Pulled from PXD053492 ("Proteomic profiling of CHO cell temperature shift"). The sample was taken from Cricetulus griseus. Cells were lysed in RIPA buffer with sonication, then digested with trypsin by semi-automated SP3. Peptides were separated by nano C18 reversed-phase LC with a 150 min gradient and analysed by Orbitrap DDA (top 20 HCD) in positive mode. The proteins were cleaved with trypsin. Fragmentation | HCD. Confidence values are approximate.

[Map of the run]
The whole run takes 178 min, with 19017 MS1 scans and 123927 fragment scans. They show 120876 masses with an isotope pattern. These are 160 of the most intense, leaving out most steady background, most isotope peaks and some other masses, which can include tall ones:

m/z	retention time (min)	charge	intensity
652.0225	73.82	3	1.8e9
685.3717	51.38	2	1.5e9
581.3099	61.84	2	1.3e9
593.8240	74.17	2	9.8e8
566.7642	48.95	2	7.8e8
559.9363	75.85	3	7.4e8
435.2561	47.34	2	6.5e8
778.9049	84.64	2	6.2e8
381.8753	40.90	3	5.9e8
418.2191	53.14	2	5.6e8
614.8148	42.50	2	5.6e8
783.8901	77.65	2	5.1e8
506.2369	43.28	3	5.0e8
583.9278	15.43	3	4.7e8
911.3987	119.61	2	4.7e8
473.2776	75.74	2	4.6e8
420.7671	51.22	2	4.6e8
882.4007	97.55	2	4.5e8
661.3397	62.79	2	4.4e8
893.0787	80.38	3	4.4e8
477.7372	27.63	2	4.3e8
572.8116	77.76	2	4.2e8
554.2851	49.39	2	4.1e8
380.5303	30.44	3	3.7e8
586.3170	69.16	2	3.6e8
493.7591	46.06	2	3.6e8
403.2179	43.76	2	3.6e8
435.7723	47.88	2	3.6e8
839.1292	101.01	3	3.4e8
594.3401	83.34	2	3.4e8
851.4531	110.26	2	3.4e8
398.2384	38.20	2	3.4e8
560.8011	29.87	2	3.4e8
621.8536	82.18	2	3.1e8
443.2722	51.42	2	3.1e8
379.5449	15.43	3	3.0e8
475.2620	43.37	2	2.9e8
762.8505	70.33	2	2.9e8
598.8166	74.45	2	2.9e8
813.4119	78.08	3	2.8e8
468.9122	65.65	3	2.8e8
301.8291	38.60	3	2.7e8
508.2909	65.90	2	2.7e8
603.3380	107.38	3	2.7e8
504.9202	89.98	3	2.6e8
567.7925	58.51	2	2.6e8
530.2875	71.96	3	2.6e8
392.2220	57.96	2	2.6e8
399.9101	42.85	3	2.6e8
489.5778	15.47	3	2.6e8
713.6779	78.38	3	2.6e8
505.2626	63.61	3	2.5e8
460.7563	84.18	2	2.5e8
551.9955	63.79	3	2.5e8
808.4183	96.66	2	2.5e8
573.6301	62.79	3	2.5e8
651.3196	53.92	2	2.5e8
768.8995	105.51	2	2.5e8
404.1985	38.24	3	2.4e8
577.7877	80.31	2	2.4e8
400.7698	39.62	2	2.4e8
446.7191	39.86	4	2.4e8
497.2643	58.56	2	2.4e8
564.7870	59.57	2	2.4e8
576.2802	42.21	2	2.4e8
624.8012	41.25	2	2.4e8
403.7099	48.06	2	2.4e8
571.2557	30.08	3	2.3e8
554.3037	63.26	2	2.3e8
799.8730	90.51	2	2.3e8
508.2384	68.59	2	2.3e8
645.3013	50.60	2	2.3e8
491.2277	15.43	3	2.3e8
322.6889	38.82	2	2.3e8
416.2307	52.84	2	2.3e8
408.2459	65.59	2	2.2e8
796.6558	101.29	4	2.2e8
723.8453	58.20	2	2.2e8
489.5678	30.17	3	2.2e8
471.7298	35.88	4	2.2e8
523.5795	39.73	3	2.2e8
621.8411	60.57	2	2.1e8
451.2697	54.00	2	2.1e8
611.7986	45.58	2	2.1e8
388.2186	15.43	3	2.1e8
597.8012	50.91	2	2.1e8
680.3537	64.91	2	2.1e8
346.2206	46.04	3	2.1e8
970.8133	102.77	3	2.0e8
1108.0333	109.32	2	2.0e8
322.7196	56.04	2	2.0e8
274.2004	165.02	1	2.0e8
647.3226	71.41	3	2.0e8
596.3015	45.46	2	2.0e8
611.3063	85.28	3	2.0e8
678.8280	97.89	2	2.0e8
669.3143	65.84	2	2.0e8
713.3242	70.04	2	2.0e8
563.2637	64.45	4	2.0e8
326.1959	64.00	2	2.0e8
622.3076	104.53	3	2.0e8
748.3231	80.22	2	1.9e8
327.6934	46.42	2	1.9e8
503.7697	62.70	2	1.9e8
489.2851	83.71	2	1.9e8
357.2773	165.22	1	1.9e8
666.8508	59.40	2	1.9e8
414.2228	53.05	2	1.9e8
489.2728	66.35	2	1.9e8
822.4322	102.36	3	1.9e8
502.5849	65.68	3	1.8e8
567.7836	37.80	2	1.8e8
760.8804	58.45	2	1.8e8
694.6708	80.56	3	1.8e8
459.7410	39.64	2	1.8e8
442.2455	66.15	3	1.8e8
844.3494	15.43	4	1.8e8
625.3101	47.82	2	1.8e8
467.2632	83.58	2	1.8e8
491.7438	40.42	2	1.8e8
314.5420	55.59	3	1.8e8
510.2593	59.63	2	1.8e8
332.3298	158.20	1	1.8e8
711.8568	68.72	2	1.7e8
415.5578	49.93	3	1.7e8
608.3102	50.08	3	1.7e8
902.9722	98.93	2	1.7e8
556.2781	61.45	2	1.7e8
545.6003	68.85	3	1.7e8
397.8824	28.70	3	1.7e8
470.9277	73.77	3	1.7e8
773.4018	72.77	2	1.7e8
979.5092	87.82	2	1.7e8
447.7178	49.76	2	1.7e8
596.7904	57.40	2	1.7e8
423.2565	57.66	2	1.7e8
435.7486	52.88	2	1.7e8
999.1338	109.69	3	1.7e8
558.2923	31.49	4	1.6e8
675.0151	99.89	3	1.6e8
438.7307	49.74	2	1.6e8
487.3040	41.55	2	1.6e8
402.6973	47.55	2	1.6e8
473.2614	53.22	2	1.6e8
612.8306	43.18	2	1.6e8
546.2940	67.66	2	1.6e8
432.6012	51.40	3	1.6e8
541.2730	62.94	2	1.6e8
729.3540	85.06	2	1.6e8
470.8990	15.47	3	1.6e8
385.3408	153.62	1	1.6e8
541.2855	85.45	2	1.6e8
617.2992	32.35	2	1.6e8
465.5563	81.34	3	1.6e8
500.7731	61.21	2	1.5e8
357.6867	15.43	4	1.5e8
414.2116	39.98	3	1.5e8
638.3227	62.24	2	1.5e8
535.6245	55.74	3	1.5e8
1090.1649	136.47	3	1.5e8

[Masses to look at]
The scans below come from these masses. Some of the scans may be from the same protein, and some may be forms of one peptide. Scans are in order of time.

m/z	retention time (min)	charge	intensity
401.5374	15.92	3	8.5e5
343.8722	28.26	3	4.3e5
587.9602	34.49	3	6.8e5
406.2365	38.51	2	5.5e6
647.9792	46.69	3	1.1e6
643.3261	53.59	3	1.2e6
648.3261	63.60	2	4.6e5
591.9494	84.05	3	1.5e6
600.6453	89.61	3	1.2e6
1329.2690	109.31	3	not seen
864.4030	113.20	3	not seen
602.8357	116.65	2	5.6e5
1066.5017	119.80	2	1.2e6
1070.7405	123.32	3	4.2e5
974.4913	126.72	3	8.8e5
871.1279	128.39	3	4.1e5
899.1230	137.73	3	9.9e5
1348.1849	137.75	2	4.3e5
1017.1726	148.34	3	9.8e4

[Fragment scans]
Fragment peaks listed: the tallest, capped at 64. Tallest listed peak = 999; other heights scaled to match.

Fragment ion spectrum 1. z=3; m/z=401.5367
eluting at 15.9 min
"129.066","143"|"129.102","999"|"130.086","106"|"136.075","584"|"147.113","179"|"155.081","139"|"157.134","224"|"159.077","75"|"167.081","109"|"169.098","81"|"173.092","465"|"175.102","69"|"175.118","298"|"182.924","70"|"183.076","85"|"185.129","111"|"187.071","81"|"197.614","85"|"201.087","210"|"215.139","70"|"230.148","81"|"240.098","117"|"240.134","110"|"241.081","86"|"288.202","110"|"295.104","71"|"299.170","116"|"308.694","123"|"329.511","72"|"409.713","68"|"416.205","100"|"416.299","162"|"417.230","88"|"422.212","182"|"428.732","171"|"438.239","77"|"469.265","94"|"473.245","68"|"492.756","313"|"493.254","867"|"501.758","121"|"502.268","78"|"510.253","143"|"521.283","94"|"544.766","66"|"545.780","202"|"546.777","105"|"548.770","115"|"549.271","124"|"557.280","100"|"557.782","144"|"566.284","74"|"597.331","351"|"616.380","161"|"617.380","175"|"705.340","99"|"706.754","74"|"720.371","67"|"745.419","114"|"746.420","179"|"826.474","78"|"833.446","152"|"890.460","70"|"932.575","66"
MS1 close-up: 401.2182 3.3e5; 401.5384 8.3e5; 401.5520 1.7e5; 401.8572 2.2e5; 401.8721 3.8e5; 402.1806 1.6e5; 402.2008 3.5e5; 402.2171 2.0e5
Putative peptide: AEQEEAEKLR, confident, 99%
From: Ribosome biogenesis regulatory protein (Rrs1, A0A8C2LF67)
Ions assigned:
| m/z | ion |
|---|---|
| 493.254 | y(8)-17^2+ |
| 173.092 | a(2) |
| 492.756 | y(8)-18^2+ |
| 175.118 | y(1) |
| 201.087 | b(2) |
| 428.732 | y(7)-18^2+ |
| 416.299 | y(3) |
| 616.380 | y(5) |
| 557.782 | y(9)-17^2+ |
| 308.694 | y(5)^2+ |
| 501.758 | y(8)^2+ |
| 745.419 | y(6) |
| 288.202 | y(2) |
| 557.280 | y(9)-18^2+ |
| 183.076 | b(2)-18 |
| 566.284 | y(9)^2+ |

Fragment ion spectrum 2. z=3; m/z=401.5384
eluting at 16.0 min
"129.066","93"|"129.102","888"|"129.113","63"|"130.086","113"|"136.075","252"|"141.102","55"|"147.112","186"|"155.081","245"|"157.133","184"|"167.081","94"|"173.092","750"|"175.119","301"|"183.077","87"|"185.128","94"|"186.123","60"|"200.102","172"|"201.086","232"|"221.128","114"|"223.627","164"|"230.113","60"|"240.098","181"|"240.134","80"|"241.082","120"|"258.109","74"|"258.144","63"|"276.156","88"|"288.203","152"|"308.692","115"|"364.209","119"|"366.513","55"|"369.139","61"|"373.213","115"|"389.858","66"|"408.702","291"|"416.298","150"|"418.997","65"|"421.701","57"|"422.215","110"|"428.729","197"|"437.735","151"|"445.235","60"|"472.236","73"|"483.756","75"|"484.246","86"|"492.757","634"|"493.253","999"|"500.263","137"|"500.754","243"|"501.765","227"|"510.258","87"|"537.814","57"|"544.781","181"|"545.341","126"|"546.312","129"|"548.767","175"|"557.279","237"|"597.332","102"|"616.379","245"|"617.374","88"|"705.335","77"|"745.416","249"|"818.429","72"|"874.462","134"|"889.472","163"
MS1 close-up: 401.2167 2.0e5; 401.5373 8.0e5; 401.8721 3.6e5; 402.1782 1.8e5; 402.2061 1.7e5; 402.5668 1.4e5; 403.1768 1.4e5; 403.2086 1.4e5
The same precursor as scan 1 and at about the same time. Shared peaks include that scan's b(2), y(1), y(2), y(3), y(5), y(5)^2+, y(6) and y(8)^2+.
Putative peptide: AEQEEAEKLR, confident, 99%
From: Ribosome biogenesis regulatory protein (Rrs1, A0A8C2LF67)
Ions assigned:
| m/z | ion |
|---|---|
| 493.253 | y(8)-17^2+ |
| 173.092 | a(2) |
| 492.757 | y(8)-18^2+ |
| 175.119 | y(1) |
| 745.416 | y(6) |
| 616.379 | y(5) |
| 557.279 | y(9)-18^2+ |
| 201.086 | b(2) |
| 501.765 | y(8)^2+ |
| 428.729 | y(7)-18^2+ |
| 240.098 | internal-EQ-18 |
| 288.203 | y(2) |
| 437.735 | y(7)^2+ |
| 416.298 | y(3) |
| 874.462 | y(7) |
| 545.341 | y(4) |
| 364.209 | y(6)-18^2+ |
| 373.213 | y(6)^2+ |
| 308.692 | y(5)^2+ |
| 183.077 | b(2)-18 |
| 240.134 | internal-EK-18 |
| 258.109 | internal-EQ |
| 129.113 | immonium R |
| 258.144 | internal-EK |
| 230.113 | internal-EQ-28 |

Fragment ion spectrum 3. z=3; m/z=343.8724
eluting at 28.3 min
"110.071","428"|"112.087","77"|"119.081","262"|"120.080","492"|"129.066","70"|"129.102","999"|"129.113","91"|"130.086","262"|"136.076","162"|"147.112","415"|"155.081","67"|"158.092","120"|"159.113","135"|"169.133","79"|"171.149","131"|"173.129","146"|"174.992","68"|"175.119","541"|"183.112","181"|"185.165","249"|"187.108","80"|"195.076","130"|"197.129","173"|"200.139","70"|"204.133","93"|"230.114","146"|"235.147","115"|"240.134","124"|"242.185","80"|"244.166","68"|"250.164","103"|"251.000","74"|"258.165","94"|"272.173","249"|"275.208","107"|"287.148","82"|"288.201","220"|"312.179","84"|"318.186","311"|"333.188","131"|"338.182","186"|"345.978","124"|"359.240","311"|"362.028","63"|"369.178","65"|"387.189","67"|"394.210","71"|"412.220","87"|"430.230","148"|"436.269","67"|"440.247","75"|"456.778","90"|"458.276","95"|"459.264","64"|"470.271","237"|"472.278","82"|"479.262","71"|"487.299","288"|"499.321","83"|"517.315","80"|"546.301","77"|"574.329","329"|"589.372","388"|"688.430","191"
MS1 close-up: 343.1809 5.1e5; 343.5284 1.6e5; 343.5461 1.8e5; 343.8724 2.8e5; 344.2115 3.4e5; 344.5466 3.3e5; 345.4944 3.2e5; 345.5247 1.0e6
Putative peptide: AKETIQALR, probable, 95%
From: LisH domain and HEAT repeat-containing protein (H671_5g14808, A0A061I5P3)
Ions assigned:
| m/z | ion |
|---|---|
| 175.119 | y(1) |
| 359.240 | y(3) |
| 487.299 | y(4) |
| 470.271 | y(4)-17 |
| 288.201 | y(2) |
| 183.112 | b(2)-17 |
| 430.230 | b(4) |
| 158.092 | y(1)-17 |
| 129.113 | immonium R |
| 412.220 | b(4)-18 |
| 472.278 | internal-KETI |
| 112.087 | immonium R-17 |
| 200.139 | b(2) |

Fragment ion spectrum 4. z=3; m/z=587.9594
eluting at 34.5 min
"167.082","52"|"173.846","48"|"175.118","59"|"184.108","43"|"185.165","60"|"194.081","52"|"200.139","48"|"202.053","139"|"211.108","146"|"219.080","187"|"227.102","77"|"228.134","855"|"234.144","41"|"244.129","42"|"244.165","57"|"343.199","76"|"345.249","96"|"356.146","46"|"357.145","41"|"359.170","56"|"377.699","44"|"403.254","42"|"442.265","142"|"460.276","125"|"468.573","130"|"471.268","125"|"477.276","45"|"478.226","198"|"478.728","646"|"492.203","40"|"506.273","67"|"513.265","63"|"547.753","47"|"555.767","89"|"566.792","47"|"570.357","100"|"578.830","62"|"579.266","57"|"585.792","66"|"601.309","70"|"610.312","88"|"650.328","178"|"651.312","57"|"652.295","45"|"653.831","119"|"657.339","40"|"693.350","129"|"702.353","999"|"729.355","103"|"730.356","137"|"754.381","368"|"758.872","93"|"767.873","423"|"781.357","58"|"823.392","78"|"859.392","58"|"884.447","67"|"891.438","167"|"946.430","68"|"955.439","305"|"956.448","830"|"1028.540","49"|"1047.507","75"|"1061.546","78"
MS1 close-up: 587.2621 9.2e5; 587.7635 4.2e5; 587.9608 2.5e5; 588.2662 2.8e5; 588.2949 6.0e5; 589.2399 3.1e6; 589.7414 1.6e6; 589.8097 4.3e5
Putative peptide: VQMPSSAGLHPTGHQSK, confident, 99%
From: Ribosome biogenesis regulatory protein (Rrs1, A0A8C2LF67)
Ions assigned:
| m/z | ion |
|---|---|
| 702.353 | y(14)^2+ |
| 228.134 | b(2) |
| 767.873 | y(15)^2+ |
| 754.381 | y(7) |
| 891.438 | y(8) |
| 211.108 | b(2)-17 |
| 468.573 | y(14)^3+ |
| 693.350 | y(14)-18^2+ |
| 653.831 | y(13)^2+ |
| 758.872 | y(15)-18^2+ |
| 610.312 | y(12)^2+ |
| 823.392 | y(16)-17^2+ |
| 1061.546 | y(10) |
| 601.309 | y(12)-18^2+ |
| 513.265 | internal-PSSAGL |
| 359.170 | b(3) |
| 200.139 | a(2) |
| 566.792 | y(11)^2+ |
| 377.699 | y(7)^2+ |
| 234.144 | y(2) |

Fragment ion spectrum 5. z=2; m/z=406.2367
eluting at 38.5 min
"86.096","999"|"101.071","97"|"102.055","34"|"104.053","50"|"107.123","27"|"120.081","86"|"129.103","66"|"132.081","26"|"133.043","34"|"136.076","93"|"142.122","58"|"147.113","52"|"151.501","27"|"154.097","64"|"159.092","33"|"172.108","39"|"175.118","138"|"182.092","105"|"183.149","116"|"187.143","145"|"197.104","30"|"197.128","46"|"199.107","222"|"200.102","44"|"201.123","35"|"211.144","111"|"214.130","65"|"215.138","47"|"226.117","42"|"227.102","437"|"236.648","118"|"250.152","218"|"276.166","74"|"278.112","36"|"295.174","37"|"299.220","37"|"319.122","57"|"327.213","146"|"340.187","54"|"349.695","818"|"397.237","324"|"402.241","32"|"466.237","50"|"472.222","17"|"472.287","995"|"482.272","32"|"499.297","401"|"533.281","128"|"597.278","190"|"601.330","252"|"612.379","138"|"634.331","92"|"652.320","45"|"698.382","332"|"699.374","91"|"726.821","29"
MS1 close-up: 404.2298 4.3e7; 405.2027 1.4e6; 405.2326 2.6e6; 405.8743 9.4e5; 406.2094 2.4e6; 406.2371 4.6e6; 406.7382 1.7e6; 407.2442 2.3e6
Putative peptide: LPEPVTR, confident, 98%
From: Ribosome biogenesis regulatory protein (Rrs1, A0A8C2LF67)
Ions assigned:
| m/z | ion |
|---|---|
| 86.096 | immonium L/I |
| 472.287 | y(4) |
| 349.695 | y(6)^2+ |
| 227.102 | internal-PE |
| 698.382 | y(6) |
| 601.330 | y(5) |
| 199.107 | internal-PE-28 |
| 175.118 | y(1) |
| 236.648 | y(4)^2+ |
| 183.149 | a(2) |
| 211.144 | b(2) |
| 276.166 | y(2) |
| 340.187 | b(3) |
| 197.128 | internal-PV |
| 201.123 | internal-VT |
| 102.055 | immonium E |

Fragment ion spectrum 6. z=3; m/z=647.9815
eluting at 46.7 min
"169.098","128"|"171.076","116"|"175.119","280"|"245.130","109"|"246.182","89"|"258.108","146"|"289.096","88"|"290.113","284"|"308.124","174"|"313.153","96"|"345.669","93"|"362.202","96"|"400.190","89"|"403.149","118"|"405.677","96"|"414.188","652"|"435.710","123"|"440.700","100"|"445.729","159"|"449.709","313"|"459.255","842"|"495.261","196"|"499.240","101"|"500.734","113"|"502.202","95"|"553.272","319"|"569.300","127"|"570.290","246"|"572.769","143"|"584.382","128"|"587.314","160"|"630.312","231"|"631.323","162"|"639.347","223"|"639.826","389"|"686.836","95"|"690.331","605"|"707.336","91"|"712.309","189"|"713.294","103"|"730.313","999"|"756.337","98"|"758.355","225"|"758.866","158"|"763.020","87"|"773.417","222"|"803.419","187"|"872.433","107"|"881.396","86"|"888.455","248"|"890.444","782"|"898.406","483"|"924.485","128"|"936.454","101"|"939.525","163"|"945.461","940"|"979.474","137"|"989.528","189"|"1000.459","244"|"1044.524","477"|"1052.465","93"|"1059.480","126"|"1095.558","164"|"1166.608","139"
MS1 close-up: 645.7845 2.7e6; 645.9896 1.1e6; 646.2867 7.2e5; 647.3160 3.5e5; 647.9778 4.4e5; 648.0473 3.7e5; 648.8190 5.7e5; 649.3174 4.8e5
Putative peptide: TEHFTNPAVGDSVQPSQK, confident, 99%
From: LisH domain and HEAT repeat-containing protein (H671_5g14808, A0A061I5P3)
Ions assigned:
| m/z | ion |
|---|---|
| 730.313 | b(6) |
| 945.461 | y(9) |
| 459.255 | y(4) |
| 414.188 | b(7)^2+ |
| 898.406 | b(8) |
| 1044.524 | y(10) |
| 449.709 | b(8)^2+ |
| 570.290 | y(5)-17 |
| 773.417 | y(7) |
| 712.309 | b(6)-18 |
| 587.314 | y(5) |
| 169.098 | internal-PA |
| 569.300 | y(5)-18 |
| 713.294 | b(6)-17 |
| 499.240 | b(9)^2+ |
| 440.700 | b(8)-18^2+ |
| 405.677 | b(7)-17^2+ |
| 362.202 | y(3) |
Probably mixed in: GSYVSIHSSGFR (2+), giving y(1) 175.119, b(3) 308.124, y(5) 553.272, y(6) 690.331, y(7) 803.419, y(8) 890.444

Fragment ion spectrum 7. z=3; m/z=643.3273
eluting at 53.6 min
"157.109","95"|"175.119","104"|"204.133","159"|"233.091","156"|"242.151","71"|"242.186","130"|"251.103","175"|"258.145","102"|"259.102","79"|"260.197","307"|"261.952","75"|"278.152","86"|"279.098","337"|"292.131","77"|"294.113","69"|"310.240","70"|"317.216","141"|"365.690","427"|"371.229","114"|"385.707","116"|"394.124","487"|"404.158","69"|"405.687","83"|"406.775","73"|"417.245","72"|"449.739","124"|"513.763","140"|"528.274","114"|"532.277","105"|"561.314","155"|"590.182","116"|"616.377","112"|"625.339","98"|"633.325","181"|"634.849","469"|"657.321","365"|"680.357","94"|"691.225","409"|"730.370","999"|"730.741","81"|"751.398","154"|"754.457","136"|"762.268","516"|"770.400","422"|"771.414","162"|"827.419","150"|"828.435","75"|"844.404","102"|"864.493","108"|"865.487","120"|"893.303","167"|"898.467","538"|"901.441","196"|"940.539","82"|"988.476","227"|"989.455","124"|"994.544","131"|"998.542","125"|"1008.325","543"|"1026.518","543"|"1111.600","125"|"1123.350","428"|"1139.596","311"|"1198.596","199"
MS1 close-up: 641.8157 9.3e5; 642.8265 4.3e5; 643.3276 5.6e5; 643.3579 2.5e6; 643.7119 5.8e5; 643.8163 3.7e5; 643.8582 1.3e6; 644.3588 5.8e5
Putative peptide: LKTSPNEGLSGNPTDLER, confident, 99%
From: Calcium-transporting ATPase (Atp2b1, A0A8C2MK36)
Ions assigned:
| m/z | ion |
|---|---|
| 730.370 | y(6) |
| 365.690 | y(6)^2+ |
| 770.400 | b(7) |
| 988.476 | y(9) |
| 1198.596 | b(12) |
| 901.441 | y(8) |
| 633.325 | y(5) |
| 827.419 | b(8) |
| 242.186 | b(2) |
| 385.707 | b(7)^2+ |
| 532.277 | y(4) |
| 175.119 | y(1) |
| 258.145 | internal-GLS |
| 844.404 | y(7) |
| 157.109 | y(1)-18 |
| 259.102 | internal-SGN |
| 417.245 | y(3) |

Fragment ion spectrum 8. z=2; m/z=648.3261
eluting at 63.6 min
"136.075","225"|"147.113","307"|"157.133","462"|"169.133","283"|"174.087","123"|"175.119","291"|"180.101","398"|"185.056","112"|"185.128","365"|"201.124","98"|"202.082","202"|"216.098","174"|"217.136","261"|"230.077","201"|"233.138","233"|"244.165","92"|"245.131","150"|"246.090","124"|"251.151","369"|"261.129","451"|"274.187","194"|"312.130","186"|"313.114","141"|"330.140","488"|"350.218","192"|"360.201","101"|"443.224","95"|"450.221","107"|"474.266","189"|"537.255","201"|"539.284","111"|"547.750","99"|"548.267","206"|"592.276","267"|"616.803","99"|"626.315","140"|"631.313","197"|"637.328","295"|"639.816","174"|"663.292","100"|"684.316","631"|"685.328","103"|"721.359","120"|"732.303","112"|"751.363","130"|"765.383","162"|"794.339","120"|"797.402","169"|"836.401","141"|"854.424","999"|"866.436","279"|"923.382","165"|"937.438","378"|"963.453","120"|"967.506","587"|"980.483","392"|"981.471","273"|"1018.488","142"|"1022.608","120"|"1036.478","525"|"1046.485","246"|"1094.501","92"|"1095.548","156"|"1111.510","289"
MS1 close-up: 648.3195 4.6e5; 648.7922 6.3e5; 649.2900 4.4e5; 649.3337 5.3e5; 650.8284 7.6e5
Putative peptide: ALMNTQYGLER, probable, 90%
From: Protein diaphanous homolog 3 isoform X2 (Diaph3, A0A9J7F6L1)
Ions assigned:
| m/z | ion |
|---|---|
| 157.133 | a(2) |
| 980.483 | y(8) |
| 185.128 | b(2) |
| 637.328 | y(5) |
| 175.119 | y(1) |
| 1111.510 | y(9) |
| 866.436 | y(7) |
| 136.075 | immonium Y |
| 474.266 | y(4) |
| 639.816 | parent-17^2+ |
| 765.383 | y(6) |
| 963.453 | y(8)-17 |
| 547.750 | y(9)-17^2+ |
| 1094.501 | y(9)-17 |

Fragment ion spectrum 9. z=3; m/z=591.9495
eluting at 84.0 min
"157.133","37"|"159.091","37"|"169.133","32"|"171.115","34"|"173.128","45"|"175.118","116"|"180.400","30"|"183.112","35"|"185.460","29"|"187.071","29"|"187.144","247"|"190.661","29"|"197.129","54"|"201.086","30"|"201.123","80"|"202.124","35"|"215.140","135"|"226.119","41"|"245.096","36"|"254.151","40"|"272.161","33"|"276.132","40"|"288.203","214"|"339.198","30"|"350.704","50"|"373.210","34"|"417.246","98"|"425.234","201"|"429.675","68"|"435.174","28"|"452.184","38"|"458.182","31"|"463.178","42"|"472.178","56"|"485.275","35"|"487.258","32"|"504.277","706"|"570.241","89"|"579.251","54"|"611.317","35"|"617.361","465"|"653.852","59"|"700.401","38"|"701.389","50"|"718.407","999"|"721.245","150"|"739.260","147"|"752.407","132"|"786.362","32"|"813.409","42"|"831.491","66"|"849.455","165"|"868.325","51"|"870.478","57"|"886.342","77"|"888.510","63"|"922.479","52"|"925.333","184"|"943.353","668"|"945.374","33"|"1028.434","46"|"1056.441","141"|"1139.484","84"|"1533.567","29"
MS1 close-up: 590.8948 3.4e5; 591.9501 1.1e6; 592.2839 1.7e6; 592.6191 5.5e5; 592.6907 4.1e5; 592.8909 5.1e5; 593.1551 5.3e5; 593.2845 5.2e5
Putative peptide: EANHDGDFGITLSELR, confident, 99%
From: Calcium-transporting ATPase (Atp2b1, A0A8C2MK36)
Ions assigned:
| m/z | ion |
|---|---|
| 718.407 | y(6) |
| 504.277 | y(4) |
| 943.353 | b(9) |
| 617.361 | y(5) |
| 187.144 | internal-IT-28 |
| 288.203 | y(2) |
| 925.333 | b(9)-18 |
| 721.245 | b(7)-18 |
| 739.260 | b(7) |
| 1056.441 | b(10) |
| 215.140 | internal-IT |
| 175.118 | y(1) |
| 417.246 | y(3) |
| 570.241 | b(11)-18^2+ |
| 1139.484 | b(11)-18 |
| 201.123 | internal-LS |
| 886.342 | b(8) |
| 831.491 | y(7) |
| 888.510 | y(8) |
| 472.178 | b(9)^2+ |
| 197.129 | internal-IT-18 |
| 579.251 | b(11)^2+ |
| 868.325 | b(8)-18 |
| 701.389 | y(6)-17 |
| 350.704 | y(6)-18^2+ |
| 1028.434 | a(10) |
| 173.128 | internal-LS-28 |
| 463.178 | b(9)-18^2+ |
| 254.151 | internal-GIT-18 |
| 700.401 | y(6)-18 |
| 452.184 | b(4) |
| 183.112 | internal-LS-18 |
| 272.161 | internal-GIT |
| 487.258 | y(4)-17 |
| 201.086 | b(2) |

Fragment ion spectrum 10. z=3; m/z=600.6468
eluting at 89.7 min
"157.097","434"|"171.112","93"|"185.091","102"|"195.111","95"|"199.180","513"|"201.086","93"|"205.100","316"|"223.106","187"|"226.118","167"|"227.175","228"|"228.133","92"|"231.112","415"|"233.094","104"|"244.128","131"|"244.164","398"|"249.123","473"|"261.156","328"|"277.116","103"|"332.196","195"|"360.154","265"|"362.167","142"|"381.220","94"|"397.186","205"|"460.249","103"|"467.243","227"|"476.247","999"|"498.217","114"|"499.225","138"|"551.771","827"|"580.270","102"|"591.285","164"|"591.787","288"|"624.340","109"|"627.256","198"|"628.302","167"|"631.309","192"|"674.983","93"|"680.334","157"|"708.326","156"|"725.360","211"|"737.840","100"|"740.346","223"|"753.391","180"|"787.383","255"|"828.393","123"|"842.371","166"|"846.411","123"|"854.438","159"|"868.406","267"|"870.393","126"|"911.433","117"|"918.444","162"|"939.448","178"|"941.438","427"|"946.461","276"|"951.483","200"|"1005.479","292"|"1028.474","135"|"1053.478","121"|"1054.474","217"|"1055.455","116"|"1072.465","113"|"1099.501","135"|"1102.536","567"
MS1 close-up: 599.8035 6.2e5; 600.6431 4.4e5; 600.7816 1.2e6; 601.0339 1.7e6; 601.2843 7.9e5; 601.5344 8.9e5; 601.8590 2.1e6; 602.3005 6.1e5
Putative peptide: LIVDFLASVHNTDNNK, confident, 98%
From: Monoacylglycerol lipase ABHD6 (Abhd6, A0A9J7F095)
Ions assigned:
| m/z | ion |
|---|---|
| 199.180 | a(2) |
| 941.438 | y(8) |
| 261.156 | y(2) |
| 787.383 | y(14)^2+ |
| 227.175 | b(2) |
| 842.371 | y(7) |
| 680.334 | y(12)^2+ |
| 1099.501 | y(10) |
| 1028.474 | y(9) |
| 244.128 | y(2)-17 |
| 737.840 | y(13)^2+ |
Probably mixed in: EFTMAEIEHFVDPTEKDHPK (4+), giving y(2) 244.164, b(2) 277.116, y(5) 624.340, y(6) 753.391, y(7) 854.438, y(8) 951.483

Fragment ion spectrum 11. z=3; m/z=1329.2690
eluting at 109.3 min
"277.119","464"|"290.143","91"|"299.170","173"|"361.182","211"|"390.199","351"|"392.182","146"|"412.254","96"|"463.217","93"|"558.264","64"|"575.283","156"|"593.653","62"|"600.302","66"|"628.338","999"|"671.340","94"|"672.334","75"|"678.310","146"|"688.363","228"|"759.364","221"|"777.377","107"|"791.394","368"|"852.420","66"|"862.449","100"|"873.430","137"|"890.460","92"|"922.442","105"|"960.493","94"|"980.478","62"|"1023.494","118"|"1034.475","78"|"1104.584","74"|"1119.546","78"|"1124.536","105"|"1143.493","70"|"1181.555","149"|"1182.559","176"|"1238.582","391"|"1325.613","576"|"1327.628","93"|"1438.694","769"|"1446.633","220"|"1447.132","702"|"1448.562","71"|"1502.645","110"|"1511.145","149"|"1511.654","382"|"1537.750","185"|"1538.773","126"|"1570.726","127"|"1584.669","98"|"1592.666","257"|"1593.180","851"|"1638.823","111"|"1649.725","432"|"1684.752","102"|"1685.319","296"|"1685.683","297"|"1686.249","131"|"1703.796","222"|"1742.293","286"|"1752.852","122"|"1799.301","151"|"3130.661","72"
Putative peptide: no confident match
Some peaks fit a peptide that may have been co-isolated: FEIINAIYEPTEEEC[+57.0215]EWKPDEEEEISEELKEK (3+), giving b(2) 277.119, b(3) 390.199, b(6) 688.363, y(7) 862.449, y(9) 1104.584, y(14) 1703.796

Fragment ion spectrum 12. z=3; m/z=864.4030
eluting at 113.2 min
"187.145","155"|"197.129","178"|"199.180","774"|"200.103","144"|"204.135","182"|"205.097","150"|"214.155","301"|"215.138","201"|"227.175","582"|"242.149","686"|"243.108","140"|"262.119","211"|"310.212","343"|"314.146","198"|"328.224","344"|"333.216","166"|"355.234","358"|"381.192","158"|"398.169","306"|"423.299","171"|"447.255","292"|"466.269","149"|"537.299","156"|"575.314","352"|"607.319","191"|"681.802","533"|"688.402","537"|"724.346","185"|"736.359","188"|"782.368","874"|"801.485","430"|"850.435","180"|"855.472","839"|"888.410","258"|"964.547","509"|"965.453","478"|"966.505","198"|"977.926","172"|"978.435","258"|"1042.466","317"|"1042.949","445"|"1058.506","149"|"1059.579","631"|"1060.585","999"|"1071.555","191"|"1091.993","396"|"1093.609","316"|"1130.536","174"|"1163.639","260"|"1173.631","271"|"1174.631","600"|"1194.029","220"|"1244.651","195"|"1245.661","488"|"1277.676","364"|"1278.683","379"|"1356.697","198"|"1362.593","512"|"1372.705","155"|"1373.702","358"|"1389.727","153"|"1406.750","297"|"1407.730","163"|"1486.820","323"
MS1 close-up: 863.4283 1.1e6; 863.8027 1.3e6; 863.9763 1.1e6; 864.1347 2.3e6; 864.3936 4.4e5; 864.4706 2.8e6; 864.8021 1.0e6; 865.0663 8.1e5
Putative peptide: DDTKEWLIEVPGGADPMEDQFAK, possible, 60%
From: Ribosome biogenesis regulatory protein (Rrs1, A0A8C2LF67), if the peptide is right
Ions assigned:
| m/z | ion |
|---|---|
| 681.802 | y(13)^2+ |
| 1362.593 | y(13) |
| 888.410 | b(7) |
| 1130.536 | b(9) |
Probably mixed in: IITITGTQDQIQNAQYLLQNSVK (3+), giving b(2) 227.175, b(3) 328.224, y(3) 333.216, y(4) 447.255, y(5) 575.314, y(6) 688.402, y(7) 801.485, y(8) 964.547, y(10) 1163.639, y(11) 1277.676

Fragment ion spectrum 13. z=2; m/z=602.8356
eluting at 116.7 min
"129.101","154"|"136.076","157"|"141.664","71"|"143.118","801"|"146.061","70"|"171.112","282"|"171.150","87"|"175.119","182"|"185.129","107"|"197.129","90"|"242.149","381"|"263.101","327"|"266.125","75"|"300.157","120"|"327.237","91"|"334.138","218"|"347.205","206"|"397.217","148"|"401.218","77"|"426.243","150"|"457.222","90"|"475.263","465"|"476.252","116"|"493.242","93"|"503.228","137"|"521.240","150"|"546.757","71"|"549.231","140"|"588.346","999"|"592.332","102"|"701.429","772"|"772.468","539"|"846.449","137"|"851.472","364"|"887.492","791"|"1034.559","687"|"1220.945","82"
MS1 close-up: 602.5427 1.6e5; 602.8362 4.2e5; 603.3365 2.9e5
Putative peptide: GIFDALLQTAR, confident, 99%
From: Solute carrier family 25 member 35 (Slc25a35, G3GY50)
Ions assigned:
| m/z | ion |
|---|---|
| 588.346 | y(5) |
| 143.118 | a(2) |
| 887.492 | y(8) |
| 701.429 | y(6) |
| 1034.559 | y(9) |
| 772.468 | y(7) |
| 475.263 | y(4) |
| 242.149 | internal-LQ |
| 263.101 | internal-FD |
| 171.112 | b(2) |
| 334.138 | internal-FDA |
| 347.205 | y(3) |
| 175.119 | y(1) |
| 300.157 | internal-DAL |
| 185.129 | internal-AL |

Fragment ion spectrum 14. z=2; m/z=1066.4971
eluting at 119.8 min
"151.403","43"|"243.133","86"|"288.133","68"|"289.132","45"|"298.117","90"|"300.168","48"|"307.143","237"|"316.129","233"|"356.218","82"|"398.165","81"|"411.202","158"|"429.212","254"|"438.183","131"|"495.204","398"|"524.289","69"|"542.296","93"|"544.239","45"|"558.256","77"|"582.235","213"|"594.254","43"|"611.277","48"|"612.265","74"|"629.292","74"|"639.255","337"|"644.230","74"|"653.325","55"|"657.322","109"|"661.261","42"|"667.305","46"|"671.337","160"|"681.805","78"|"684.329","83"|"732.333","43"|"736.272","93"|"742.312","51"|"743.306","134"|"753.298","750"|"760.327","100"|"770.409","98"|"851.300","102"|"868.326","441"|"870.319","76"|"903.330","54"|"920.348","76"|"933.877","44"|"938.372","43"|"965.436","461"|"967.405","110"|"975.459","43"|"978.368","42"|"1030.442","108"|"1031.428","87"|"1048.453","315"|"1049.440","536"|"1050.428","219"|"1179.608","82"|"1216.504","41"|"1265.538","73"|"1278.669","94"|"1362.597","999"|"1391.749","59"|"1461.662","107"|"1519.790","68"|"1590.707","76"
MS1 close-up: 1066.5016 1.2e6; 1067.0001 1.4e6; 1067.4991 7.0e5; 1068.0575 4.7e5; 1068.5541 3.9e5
Putative peptide: EWLIEVPGGADPMEDQFAK, probable, 90%
From: Ribosome biogenesis regulatory protein (Rrs1, A0A8C2LF67)
Ions assigned:
| m/z | ion |
|---|---|
| 1362.597 | y(13) |
| 965.436 | y(8) |
| 429.212 | b(3) |
| 316.129 | b(2) |
| 671.337 | b(5) |
| 411.202 | b(3)-18 |
| 1461.662 | y(14) |
| 770.409 | b(6) |
| 542.296 | b(4) |
| 298.117 | b(2)-18 |
| 356.218 | internal-LIE |
| 398.165 | internal-PGGAD |
| 681.805 | y(13)^2+ |
| 1590.707 | y(15) |
| 1265.538 | y(12) |
| 524.289 | b(4)-18 |
| 288.133 | a(2) |
| 653.325 | b(5)-18 |

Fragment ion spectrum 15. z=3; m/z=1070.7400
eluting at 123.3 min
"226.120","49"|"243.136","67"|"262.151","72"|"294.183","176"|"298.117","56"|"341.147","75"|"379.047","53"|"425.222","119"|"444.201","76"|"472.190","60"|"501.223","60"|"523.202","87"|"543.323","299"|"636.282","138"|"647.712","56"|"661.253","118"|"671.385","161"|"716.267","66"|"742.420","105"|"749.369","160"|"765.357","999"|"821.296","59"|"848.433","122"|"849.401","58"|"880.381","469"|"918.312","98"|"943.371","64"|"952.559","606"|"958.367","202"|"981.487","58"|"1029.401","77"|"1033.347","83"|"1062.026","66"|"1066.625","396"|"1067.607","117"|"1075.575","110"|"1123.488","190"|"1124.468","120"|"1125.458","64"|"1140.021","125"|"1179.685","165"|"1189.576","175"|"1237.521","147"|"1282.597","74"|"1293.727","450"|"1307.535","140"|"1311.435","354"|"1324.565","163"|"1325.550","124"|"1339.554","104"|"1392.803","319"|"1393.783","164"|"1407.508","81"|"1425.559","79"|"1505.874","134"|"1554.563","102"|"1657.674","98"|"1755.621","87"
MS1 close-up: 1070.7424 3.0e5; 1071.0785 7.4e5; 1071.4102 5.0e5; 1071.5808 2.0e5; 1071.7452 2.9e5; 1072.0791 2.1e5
Putative peptide: WEGGDGNSDDYDLESDMSNGWDPNEMFK, probable, 90%
From: Ataxin 2-like (A0A8C2MF05)
Ions assigned:
| m/z | ion |
|---|---|
| 765.357 | y(6) |
| 880.381 | y(7) |
| 1311.435 | b(12) |
| 1123.488 | y(9) |
| 294.183 | y(2) |
| 1324.565 | y(11) |
| 1237.521 | y(10) |
| 1307.535 | y(11)-17 |
| 425.222 | y(3) |
| 1657.674 | y(14) |
| 918.312 | b(9) |
| 1755.621 | b(16) |
| 1033.347 | b(10) |
| 1407.508 | b(13)-17 |
| 341.147 | internal-PNE |
| 716.267 | b(7) |
| 298.117 | b(2)-18 |
Probably mixed in: TYEELLVNLNPIAQPLASR (2+), giving y(2) 262.151, b(4) 523.202, y(5) 543.323, b(5) 636.282, y(6) 671.385, y(7) 742.420, b(6) 749.369, b(7) 848.433, y(9) 952.559, y(11) 1179.685, y(12) 1293.727, y(14) 1505.874

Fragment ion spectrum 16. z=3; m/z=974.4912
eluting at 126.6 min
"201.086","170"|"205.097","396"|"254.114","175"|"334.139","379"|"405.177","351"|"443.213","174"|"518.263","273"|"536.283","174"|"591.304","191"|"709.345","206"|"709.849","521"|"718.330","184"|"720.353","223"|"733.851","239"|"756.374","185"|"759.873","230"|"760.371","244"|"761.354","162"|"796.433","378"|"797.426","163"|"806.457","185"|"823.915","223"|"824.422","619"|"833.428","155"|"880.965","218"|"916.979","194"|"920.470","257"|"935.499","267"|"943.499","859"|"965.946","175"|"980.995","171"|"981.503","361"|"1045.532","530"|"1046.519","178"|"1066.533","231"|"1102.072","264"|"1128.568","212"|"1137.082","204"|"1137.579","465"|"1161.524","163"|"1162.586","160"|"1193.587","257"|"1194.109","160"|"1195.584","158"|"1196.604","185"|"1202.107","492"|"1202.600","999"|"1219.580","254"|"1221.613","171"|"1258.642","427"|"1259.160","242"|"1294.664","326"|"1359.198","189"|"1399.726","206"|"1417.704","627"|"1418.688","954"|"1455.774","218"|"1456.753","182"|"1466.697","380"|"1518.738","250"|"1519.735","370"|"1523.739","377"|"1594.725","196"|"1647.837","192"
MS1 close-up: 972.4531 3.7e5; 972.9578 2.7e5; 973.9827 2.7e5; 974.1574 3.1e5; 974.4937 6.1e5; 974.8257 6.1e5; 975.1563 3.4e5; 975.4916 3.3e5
Putative peptide: HGDLLFLFPSSLAGPSSEMETSTSLGLK, probable, 90%
From: Nuclear protein localization protein 4 homolog (Nploc4, A0A8C2LCJ9)
Ions assigned:
| m/z | ion |
|---|---|
| 943.499 | b(8) |
| 1466.697 | y(14) |
| 796.433 | b(7) |
| 1523.739 | y(15) |
| 518.263 | b(5)-18 |
| 935.499 | y(9) |
| 1193.587 | y(23)^2+ |
| 733.851 | y(14)^2+ |
| 1066.533 | y(10) |
| 1455.774 | b(14) |
| 806.457 | y(8) |
| 1196.604 | b(11)-18 |
| 536.283 | b(5) |
| 1195.584 | y(11) |
Probably mixed in: GFEALEALEEAIKTPTGGGQSLEELSSR (3+), giving b(2) 205.097, b(3) 334.139, b(4) 405.177, y(5) 591.304, y(6) 720.353, y(7) 833.428, y(8) 920.470, y(12) 1219.580, y(15) 1518.738

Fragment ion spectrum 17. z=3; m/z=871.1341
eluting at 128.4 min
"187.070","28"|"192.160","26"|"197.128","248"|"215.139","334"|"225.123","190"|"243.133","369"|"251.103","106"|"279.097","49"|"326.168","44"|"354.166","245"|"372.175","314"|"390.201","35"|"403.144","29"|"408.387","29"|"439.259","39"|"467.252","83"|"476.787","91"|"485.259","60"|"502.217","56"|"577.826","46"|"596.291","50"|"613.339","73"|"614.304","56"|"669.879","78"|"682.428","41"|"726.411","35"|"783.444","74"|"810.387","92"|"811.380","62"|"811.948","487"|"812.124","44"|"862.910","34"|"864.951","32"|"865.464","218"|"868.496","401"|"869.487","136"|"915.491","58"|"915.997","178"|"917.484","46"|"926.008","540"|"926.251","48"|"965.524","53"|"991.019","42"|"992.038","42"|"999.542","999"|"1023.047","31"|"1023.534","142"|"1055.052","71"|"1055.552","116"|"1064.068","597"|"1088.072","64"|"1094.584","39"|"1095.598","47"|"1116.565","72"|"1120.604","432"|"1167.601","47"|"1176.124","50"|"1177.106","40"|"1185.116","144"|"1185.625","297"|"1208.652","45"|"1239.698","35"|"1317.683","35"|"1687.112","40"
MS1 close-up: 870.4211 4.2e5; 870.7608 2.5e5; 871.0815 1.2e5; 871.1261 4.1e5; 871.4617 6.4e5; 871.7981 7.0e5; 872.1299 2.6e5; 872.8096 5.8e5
Putative peptide: ELELEFDLGNLLASDRNPPTVLR, probable, 90%
From: Ribosome biogenesis regulatory protein (Rrs1, A0A8C2LF67)
Ions assigned:
| m/z | ion |
|---|---|
| 999.542 | y(18)^2+ |
| 1064.068 | y(19)^2+ |
| 926.008 | y(17)^2+ |
| 811.948 | y(15)^2+ |
| 1120.604 | y(20)^2+ |
| 868.496 | y(16)^2+ |
| 243.133 | b(2) |
| 215.139 | a(2) |
| 372.175 | b(3) |
| 1185.625 | y(21)^2+ iso1 |
| 354.166 | b(3)-18 |
| 865.464 | parent-17^3+ |
| 225.123 | b(2)-18 |
| 1185.116 | y(21)^2+ |
| 1055.552 | y(19)-17^2+ |
| 476.787 | y(8)^2+ |
| 467.252 | b(4)-18 |
| 669.879 | y(12)^2+ |
| 783.444 | y(14)^2+ |
| 613.339 | y(11)^2+ |
| 1055.052 | y(19)-18^2+ |
| 485.259 | b(4) |
| 614.304 | b(5) |
| 1176.124 | y(21)-18^2+ |
| 596.291 | b(5)-18 |
| 577.826 | y(10)^2+ |
| 917.484 | y(17)-17^2+ |
| 1208.652 | y(11)-17 |
| 991.019 | y(18)-17^2+ |
| 682.428 | y(6) |
| 726.411 | y(13)^2+ |
| 390.201 | internal-LEF |

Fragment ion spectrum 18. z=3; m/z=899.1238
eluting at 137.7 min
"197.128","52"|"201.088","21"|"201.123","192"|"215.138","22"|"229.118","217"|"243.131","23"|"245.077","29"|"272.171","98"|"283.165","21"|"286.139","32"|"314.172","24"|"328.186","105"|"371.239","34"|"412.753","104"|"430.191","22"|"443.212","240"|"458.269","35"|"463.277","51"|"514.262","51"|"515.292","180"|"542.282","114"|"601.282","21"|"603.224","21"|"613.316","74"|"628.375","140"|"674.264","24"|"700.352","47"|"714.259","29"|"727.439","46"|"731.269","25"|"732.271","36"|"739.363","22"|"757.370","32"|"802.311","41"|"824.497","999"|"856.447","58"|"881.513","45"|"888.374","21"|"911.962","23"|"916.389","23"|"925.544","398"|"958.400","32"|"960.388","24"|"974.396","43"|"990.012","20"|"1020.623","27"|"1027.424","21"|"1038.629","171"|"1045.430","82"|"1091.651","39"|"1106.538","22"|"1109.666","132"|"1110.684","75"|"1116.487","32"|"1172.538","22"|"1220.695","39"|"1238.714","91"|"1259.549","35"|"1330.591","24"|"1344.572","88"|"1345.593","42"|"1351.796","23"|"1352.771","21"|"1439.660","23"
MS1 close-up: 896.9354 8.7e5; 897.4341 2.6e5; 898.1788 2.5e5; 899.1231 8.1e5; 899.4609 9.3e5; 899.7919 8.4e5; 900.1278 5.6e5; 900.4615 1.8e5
Putative peptide: DLVDVASGVDEDELEALTPVLGSVPR, confident, 99%
From: LisH domain and HEAT repeat-containing protein (H671_5g14808, A0A061I5P3)
Ions assigned:
| m/z | ion |
|---|---|
| 824.497 | y(8) |
| 925.544 | y(9) |
| 443.212 | b(4) |
| 229.118 | b(2) |
| 201.123 | a(2) |
| 515.292 | y(5) |
| 1038.629 | y(10) |
| 628.375 | y(6) |
| 1109.666 | y(11) |
| 542.282 | b(5) |
| 328.186 | b(3) |
| 412.753 | y(8)^2+ |
| 272.171 | y(2) |
| 1238.714 | y(12) |
| 1344.572 | b(13) |
| 613.316 | b(6) |
| 856.447 | b(9) |
| 197.128 | internal-PV |
| 463.277 | y(9)^2+ |
| 700.352 | b(7) |
| 727.439 | y(7) |
| 1091.651 | y(11)-18 |
| 1220.695 | y(12)-18 |
| 458.269 | y(4) |
| 371.239 | y(3) |
| 286.139 | internal-DVA |
| 757.370 | b(8) |
| 245.077 | internal-DE |
| 1020.623 | y(10)-18 |
| 314.172 | internal-VDV |
| 911.962 | y(17)-17^2+ |
| 243.131 | internal-EL |
| 1439.660 | b(14)-18 |
| 1351.796 | y(13) |
| 215.138 | internal-LT |
| 739.363 | b(8)-18 |
| 201.088 | internal-EA |

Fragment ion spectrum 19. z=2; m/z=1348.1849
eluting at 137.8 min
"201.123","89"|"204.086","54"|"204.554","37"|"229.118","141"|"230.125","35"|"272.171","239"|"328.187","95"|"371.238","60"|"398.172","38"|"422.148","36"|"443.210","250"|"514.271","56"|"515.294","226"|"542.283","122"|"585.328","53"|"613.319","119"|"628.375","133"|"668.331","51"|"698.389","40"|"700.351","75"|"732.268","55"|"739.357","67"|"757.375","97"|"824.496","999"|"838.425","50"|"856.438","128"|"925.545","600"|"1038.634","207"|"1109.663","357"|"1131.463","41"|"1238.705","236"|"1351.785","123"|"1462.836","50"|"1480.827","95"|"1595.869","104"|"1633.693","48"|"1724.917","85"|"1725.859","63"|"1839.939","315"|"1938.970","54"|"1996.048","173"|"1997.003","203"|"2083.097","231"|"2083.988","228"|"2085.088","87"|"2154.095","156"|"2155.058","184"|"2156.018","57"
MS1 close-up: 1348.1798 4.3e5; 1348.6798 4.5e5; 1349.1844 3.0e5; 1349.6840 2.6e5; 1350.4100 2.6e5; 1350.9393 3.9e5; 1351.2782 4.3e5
The same neutral mass as scan 18, at another charge and at about the same time. Recurring here: scan 18's y(5), y(6), y(8), y(9), y(10), y(11), y(12) and y(13).
Putative peptide: DLVDVASGVDEDELEALTPVLGSVPR, confident, 99%
From: LisH domain and HEAT repeat-containing protein (H671_5g14808, A0A061I5P3)
Ions assigned:
| m/z | ion |
|---|---|
| 824.496 | y(8) |
| 925.545 | y(9) |
| 1109.663 | y(11) |
| 1839.939 | y(17) |
| 443.210 | b(4) |
| 272.171 | y(2) |
| 1238.705 | y(12) |
| 515.294 | y(5) |
| 1038.634 | y(10) |
| 1996.048 | y(19) |
| 2154.095 | y(21) |
| 229.118 | b(2) |
| 628.375 | y(6) |
| 856.438 | b(9) |
| 1351.785 | y(13) |
| 542.283 | b(5) |
| 613.319 | b(6) |
| 1595.869 | y(15) |
| 757.375 | b(8) |
| 328.187 | b(3) |
| 1480.827 | y(14) |
| 201.123 | a(2) |
| 1724.917 | y(16) |
| 700.351 | b(7) |
| 739.357 | b(8)-18 |
| 371.238 | y(3) |
| 1938.970 | y(18) |
| 1462.836 | y(14)-18 |
| 838.425 | b(9)-18 |

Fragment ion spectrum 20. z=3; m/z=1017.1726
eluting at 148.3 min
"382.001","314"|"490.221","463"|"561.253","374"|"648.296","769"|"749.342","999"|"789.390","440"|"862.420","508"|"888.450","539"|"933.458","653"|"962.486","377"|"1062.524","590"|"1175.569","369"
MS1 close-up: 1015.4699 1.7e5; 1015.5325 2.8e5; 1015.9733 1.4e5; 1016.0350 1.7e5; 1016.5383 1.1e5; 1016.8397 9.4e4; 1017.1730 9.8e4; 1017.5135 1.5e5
Putative peptide: LLSAMC[+57.0215]IVGEESILEEVLEALTSAGEER as its M+1 isotope, probable, 90%
From: Protein diaphanous homolog 3 isoform X2 (Diaph3, A0A9J7F6L1)
Ions assigned:
| m/z | ion |
|---|---|
| 749.342 | y(7) |
| 648.296 | y(6) |
| 933.458 | y(9) |
| 1062.524 | y(10) |
| 888.450 | b(8) |
| 862.420 | y(8) |
| 490.221 | y(4) |
| 789.390 | b(7) |
| 561.253 | y(5) |
| 1175.569 | y(11) |

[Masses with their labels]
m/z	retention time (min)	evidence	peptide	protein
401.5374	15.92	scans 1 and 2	AEQEEAEKLR	Rrs1
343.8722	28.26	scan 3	AKETIQALR	LisH domain and HEAT repeat-containing protein (A0A061I5P3)
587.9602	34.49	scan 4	VQMPSSAGLHPTGHQSK	Rrs1
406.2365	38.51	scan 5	LPEPVTR	Rrs1
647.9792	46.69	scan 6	TEHFTNPAVGDSVQPSQK	LisH domain and HEAT repeat-containing protein (A0A061I5P3)
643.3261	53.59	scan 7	LKTSPNEGLSGNPTDLER	Atp2b1
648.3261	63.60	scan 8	ALMNTQYGLER	Diaph3
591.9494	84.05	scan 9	EANHDGDFGITLSELR	Atp2b1
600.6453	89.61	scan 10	LIVDFLASVHNTDNNK	Abhd6
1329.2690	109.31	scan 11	no label	-
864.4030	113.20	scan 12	DDTKEWLIEVPGGADPMEDQFAK (uncertain)	Rrs1, if the peptide is right
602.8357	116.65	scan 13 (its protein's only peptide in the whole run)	GIFDALLQTAR	Slc25a35 (rests on one peptide)
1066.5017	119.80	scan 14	EWLIEVPGGADPMEDQFAK	Rrs1
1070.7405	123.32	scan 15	WEGGDGNSDDYDLESDMSNGWDPNEMFK	Ataxin 2-like (A0A8C2MF05)
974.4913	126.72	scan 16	HGDLLFLFPSSLAGPSSEMETSTSLGLK	Nploc4
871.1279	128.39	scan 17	ELELEFDLGNLLASDRNPPTVLR	Rrs1
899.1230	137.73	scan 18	DLVDVASGVDEDELEALTPVLGSVPR	LisH domain and HEAT repeat-containing protein (A0A061I5P3)
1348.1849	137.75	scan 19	DLVDVASGVDEDELEALTPVLGSVPR	LisH domain and HEAT repeat-containing protein (A0A061I5P3)
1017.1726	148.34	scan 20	LLSAMC[+57.0215]IVGEESILEEVLEALTSAGEER as its M+1 isotope	Diaph3

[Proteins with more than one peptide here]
- Scans 1, 2, 4, 5, 14 and 17: 5 peptides of Ribosome biogenesis regulatory protein (Rrs1, A0A8C2LF67). These scans cover residues 13-22, 29-51, 92-98, 155-173 and 199-215 of its 365 residues. Scan 12 may belong here too.
- Scans 3, 6, 18 and 19: 3 peptides of LisH domain and HEAT repeat-containing protein (H671_5g14808, A0A061I5P3). These scans cover residues 214-222, 320-345 and 392-409 of its 1278 residues.
- Scans 7 and 9: 2 peptides of Calcium-transporting ATPase (Atp2b1, A0A8C2MK36). These scans cover residues 20-35 and 63-80 of its 1258 residues.
- Scans 8 and 20: 2 peptides of Protein diaphanous homolog 3 isoform X2 (Diaph3, A0A9J7F6L1). These scans cover residues 231-241 and 270-297 of its 1173 residues.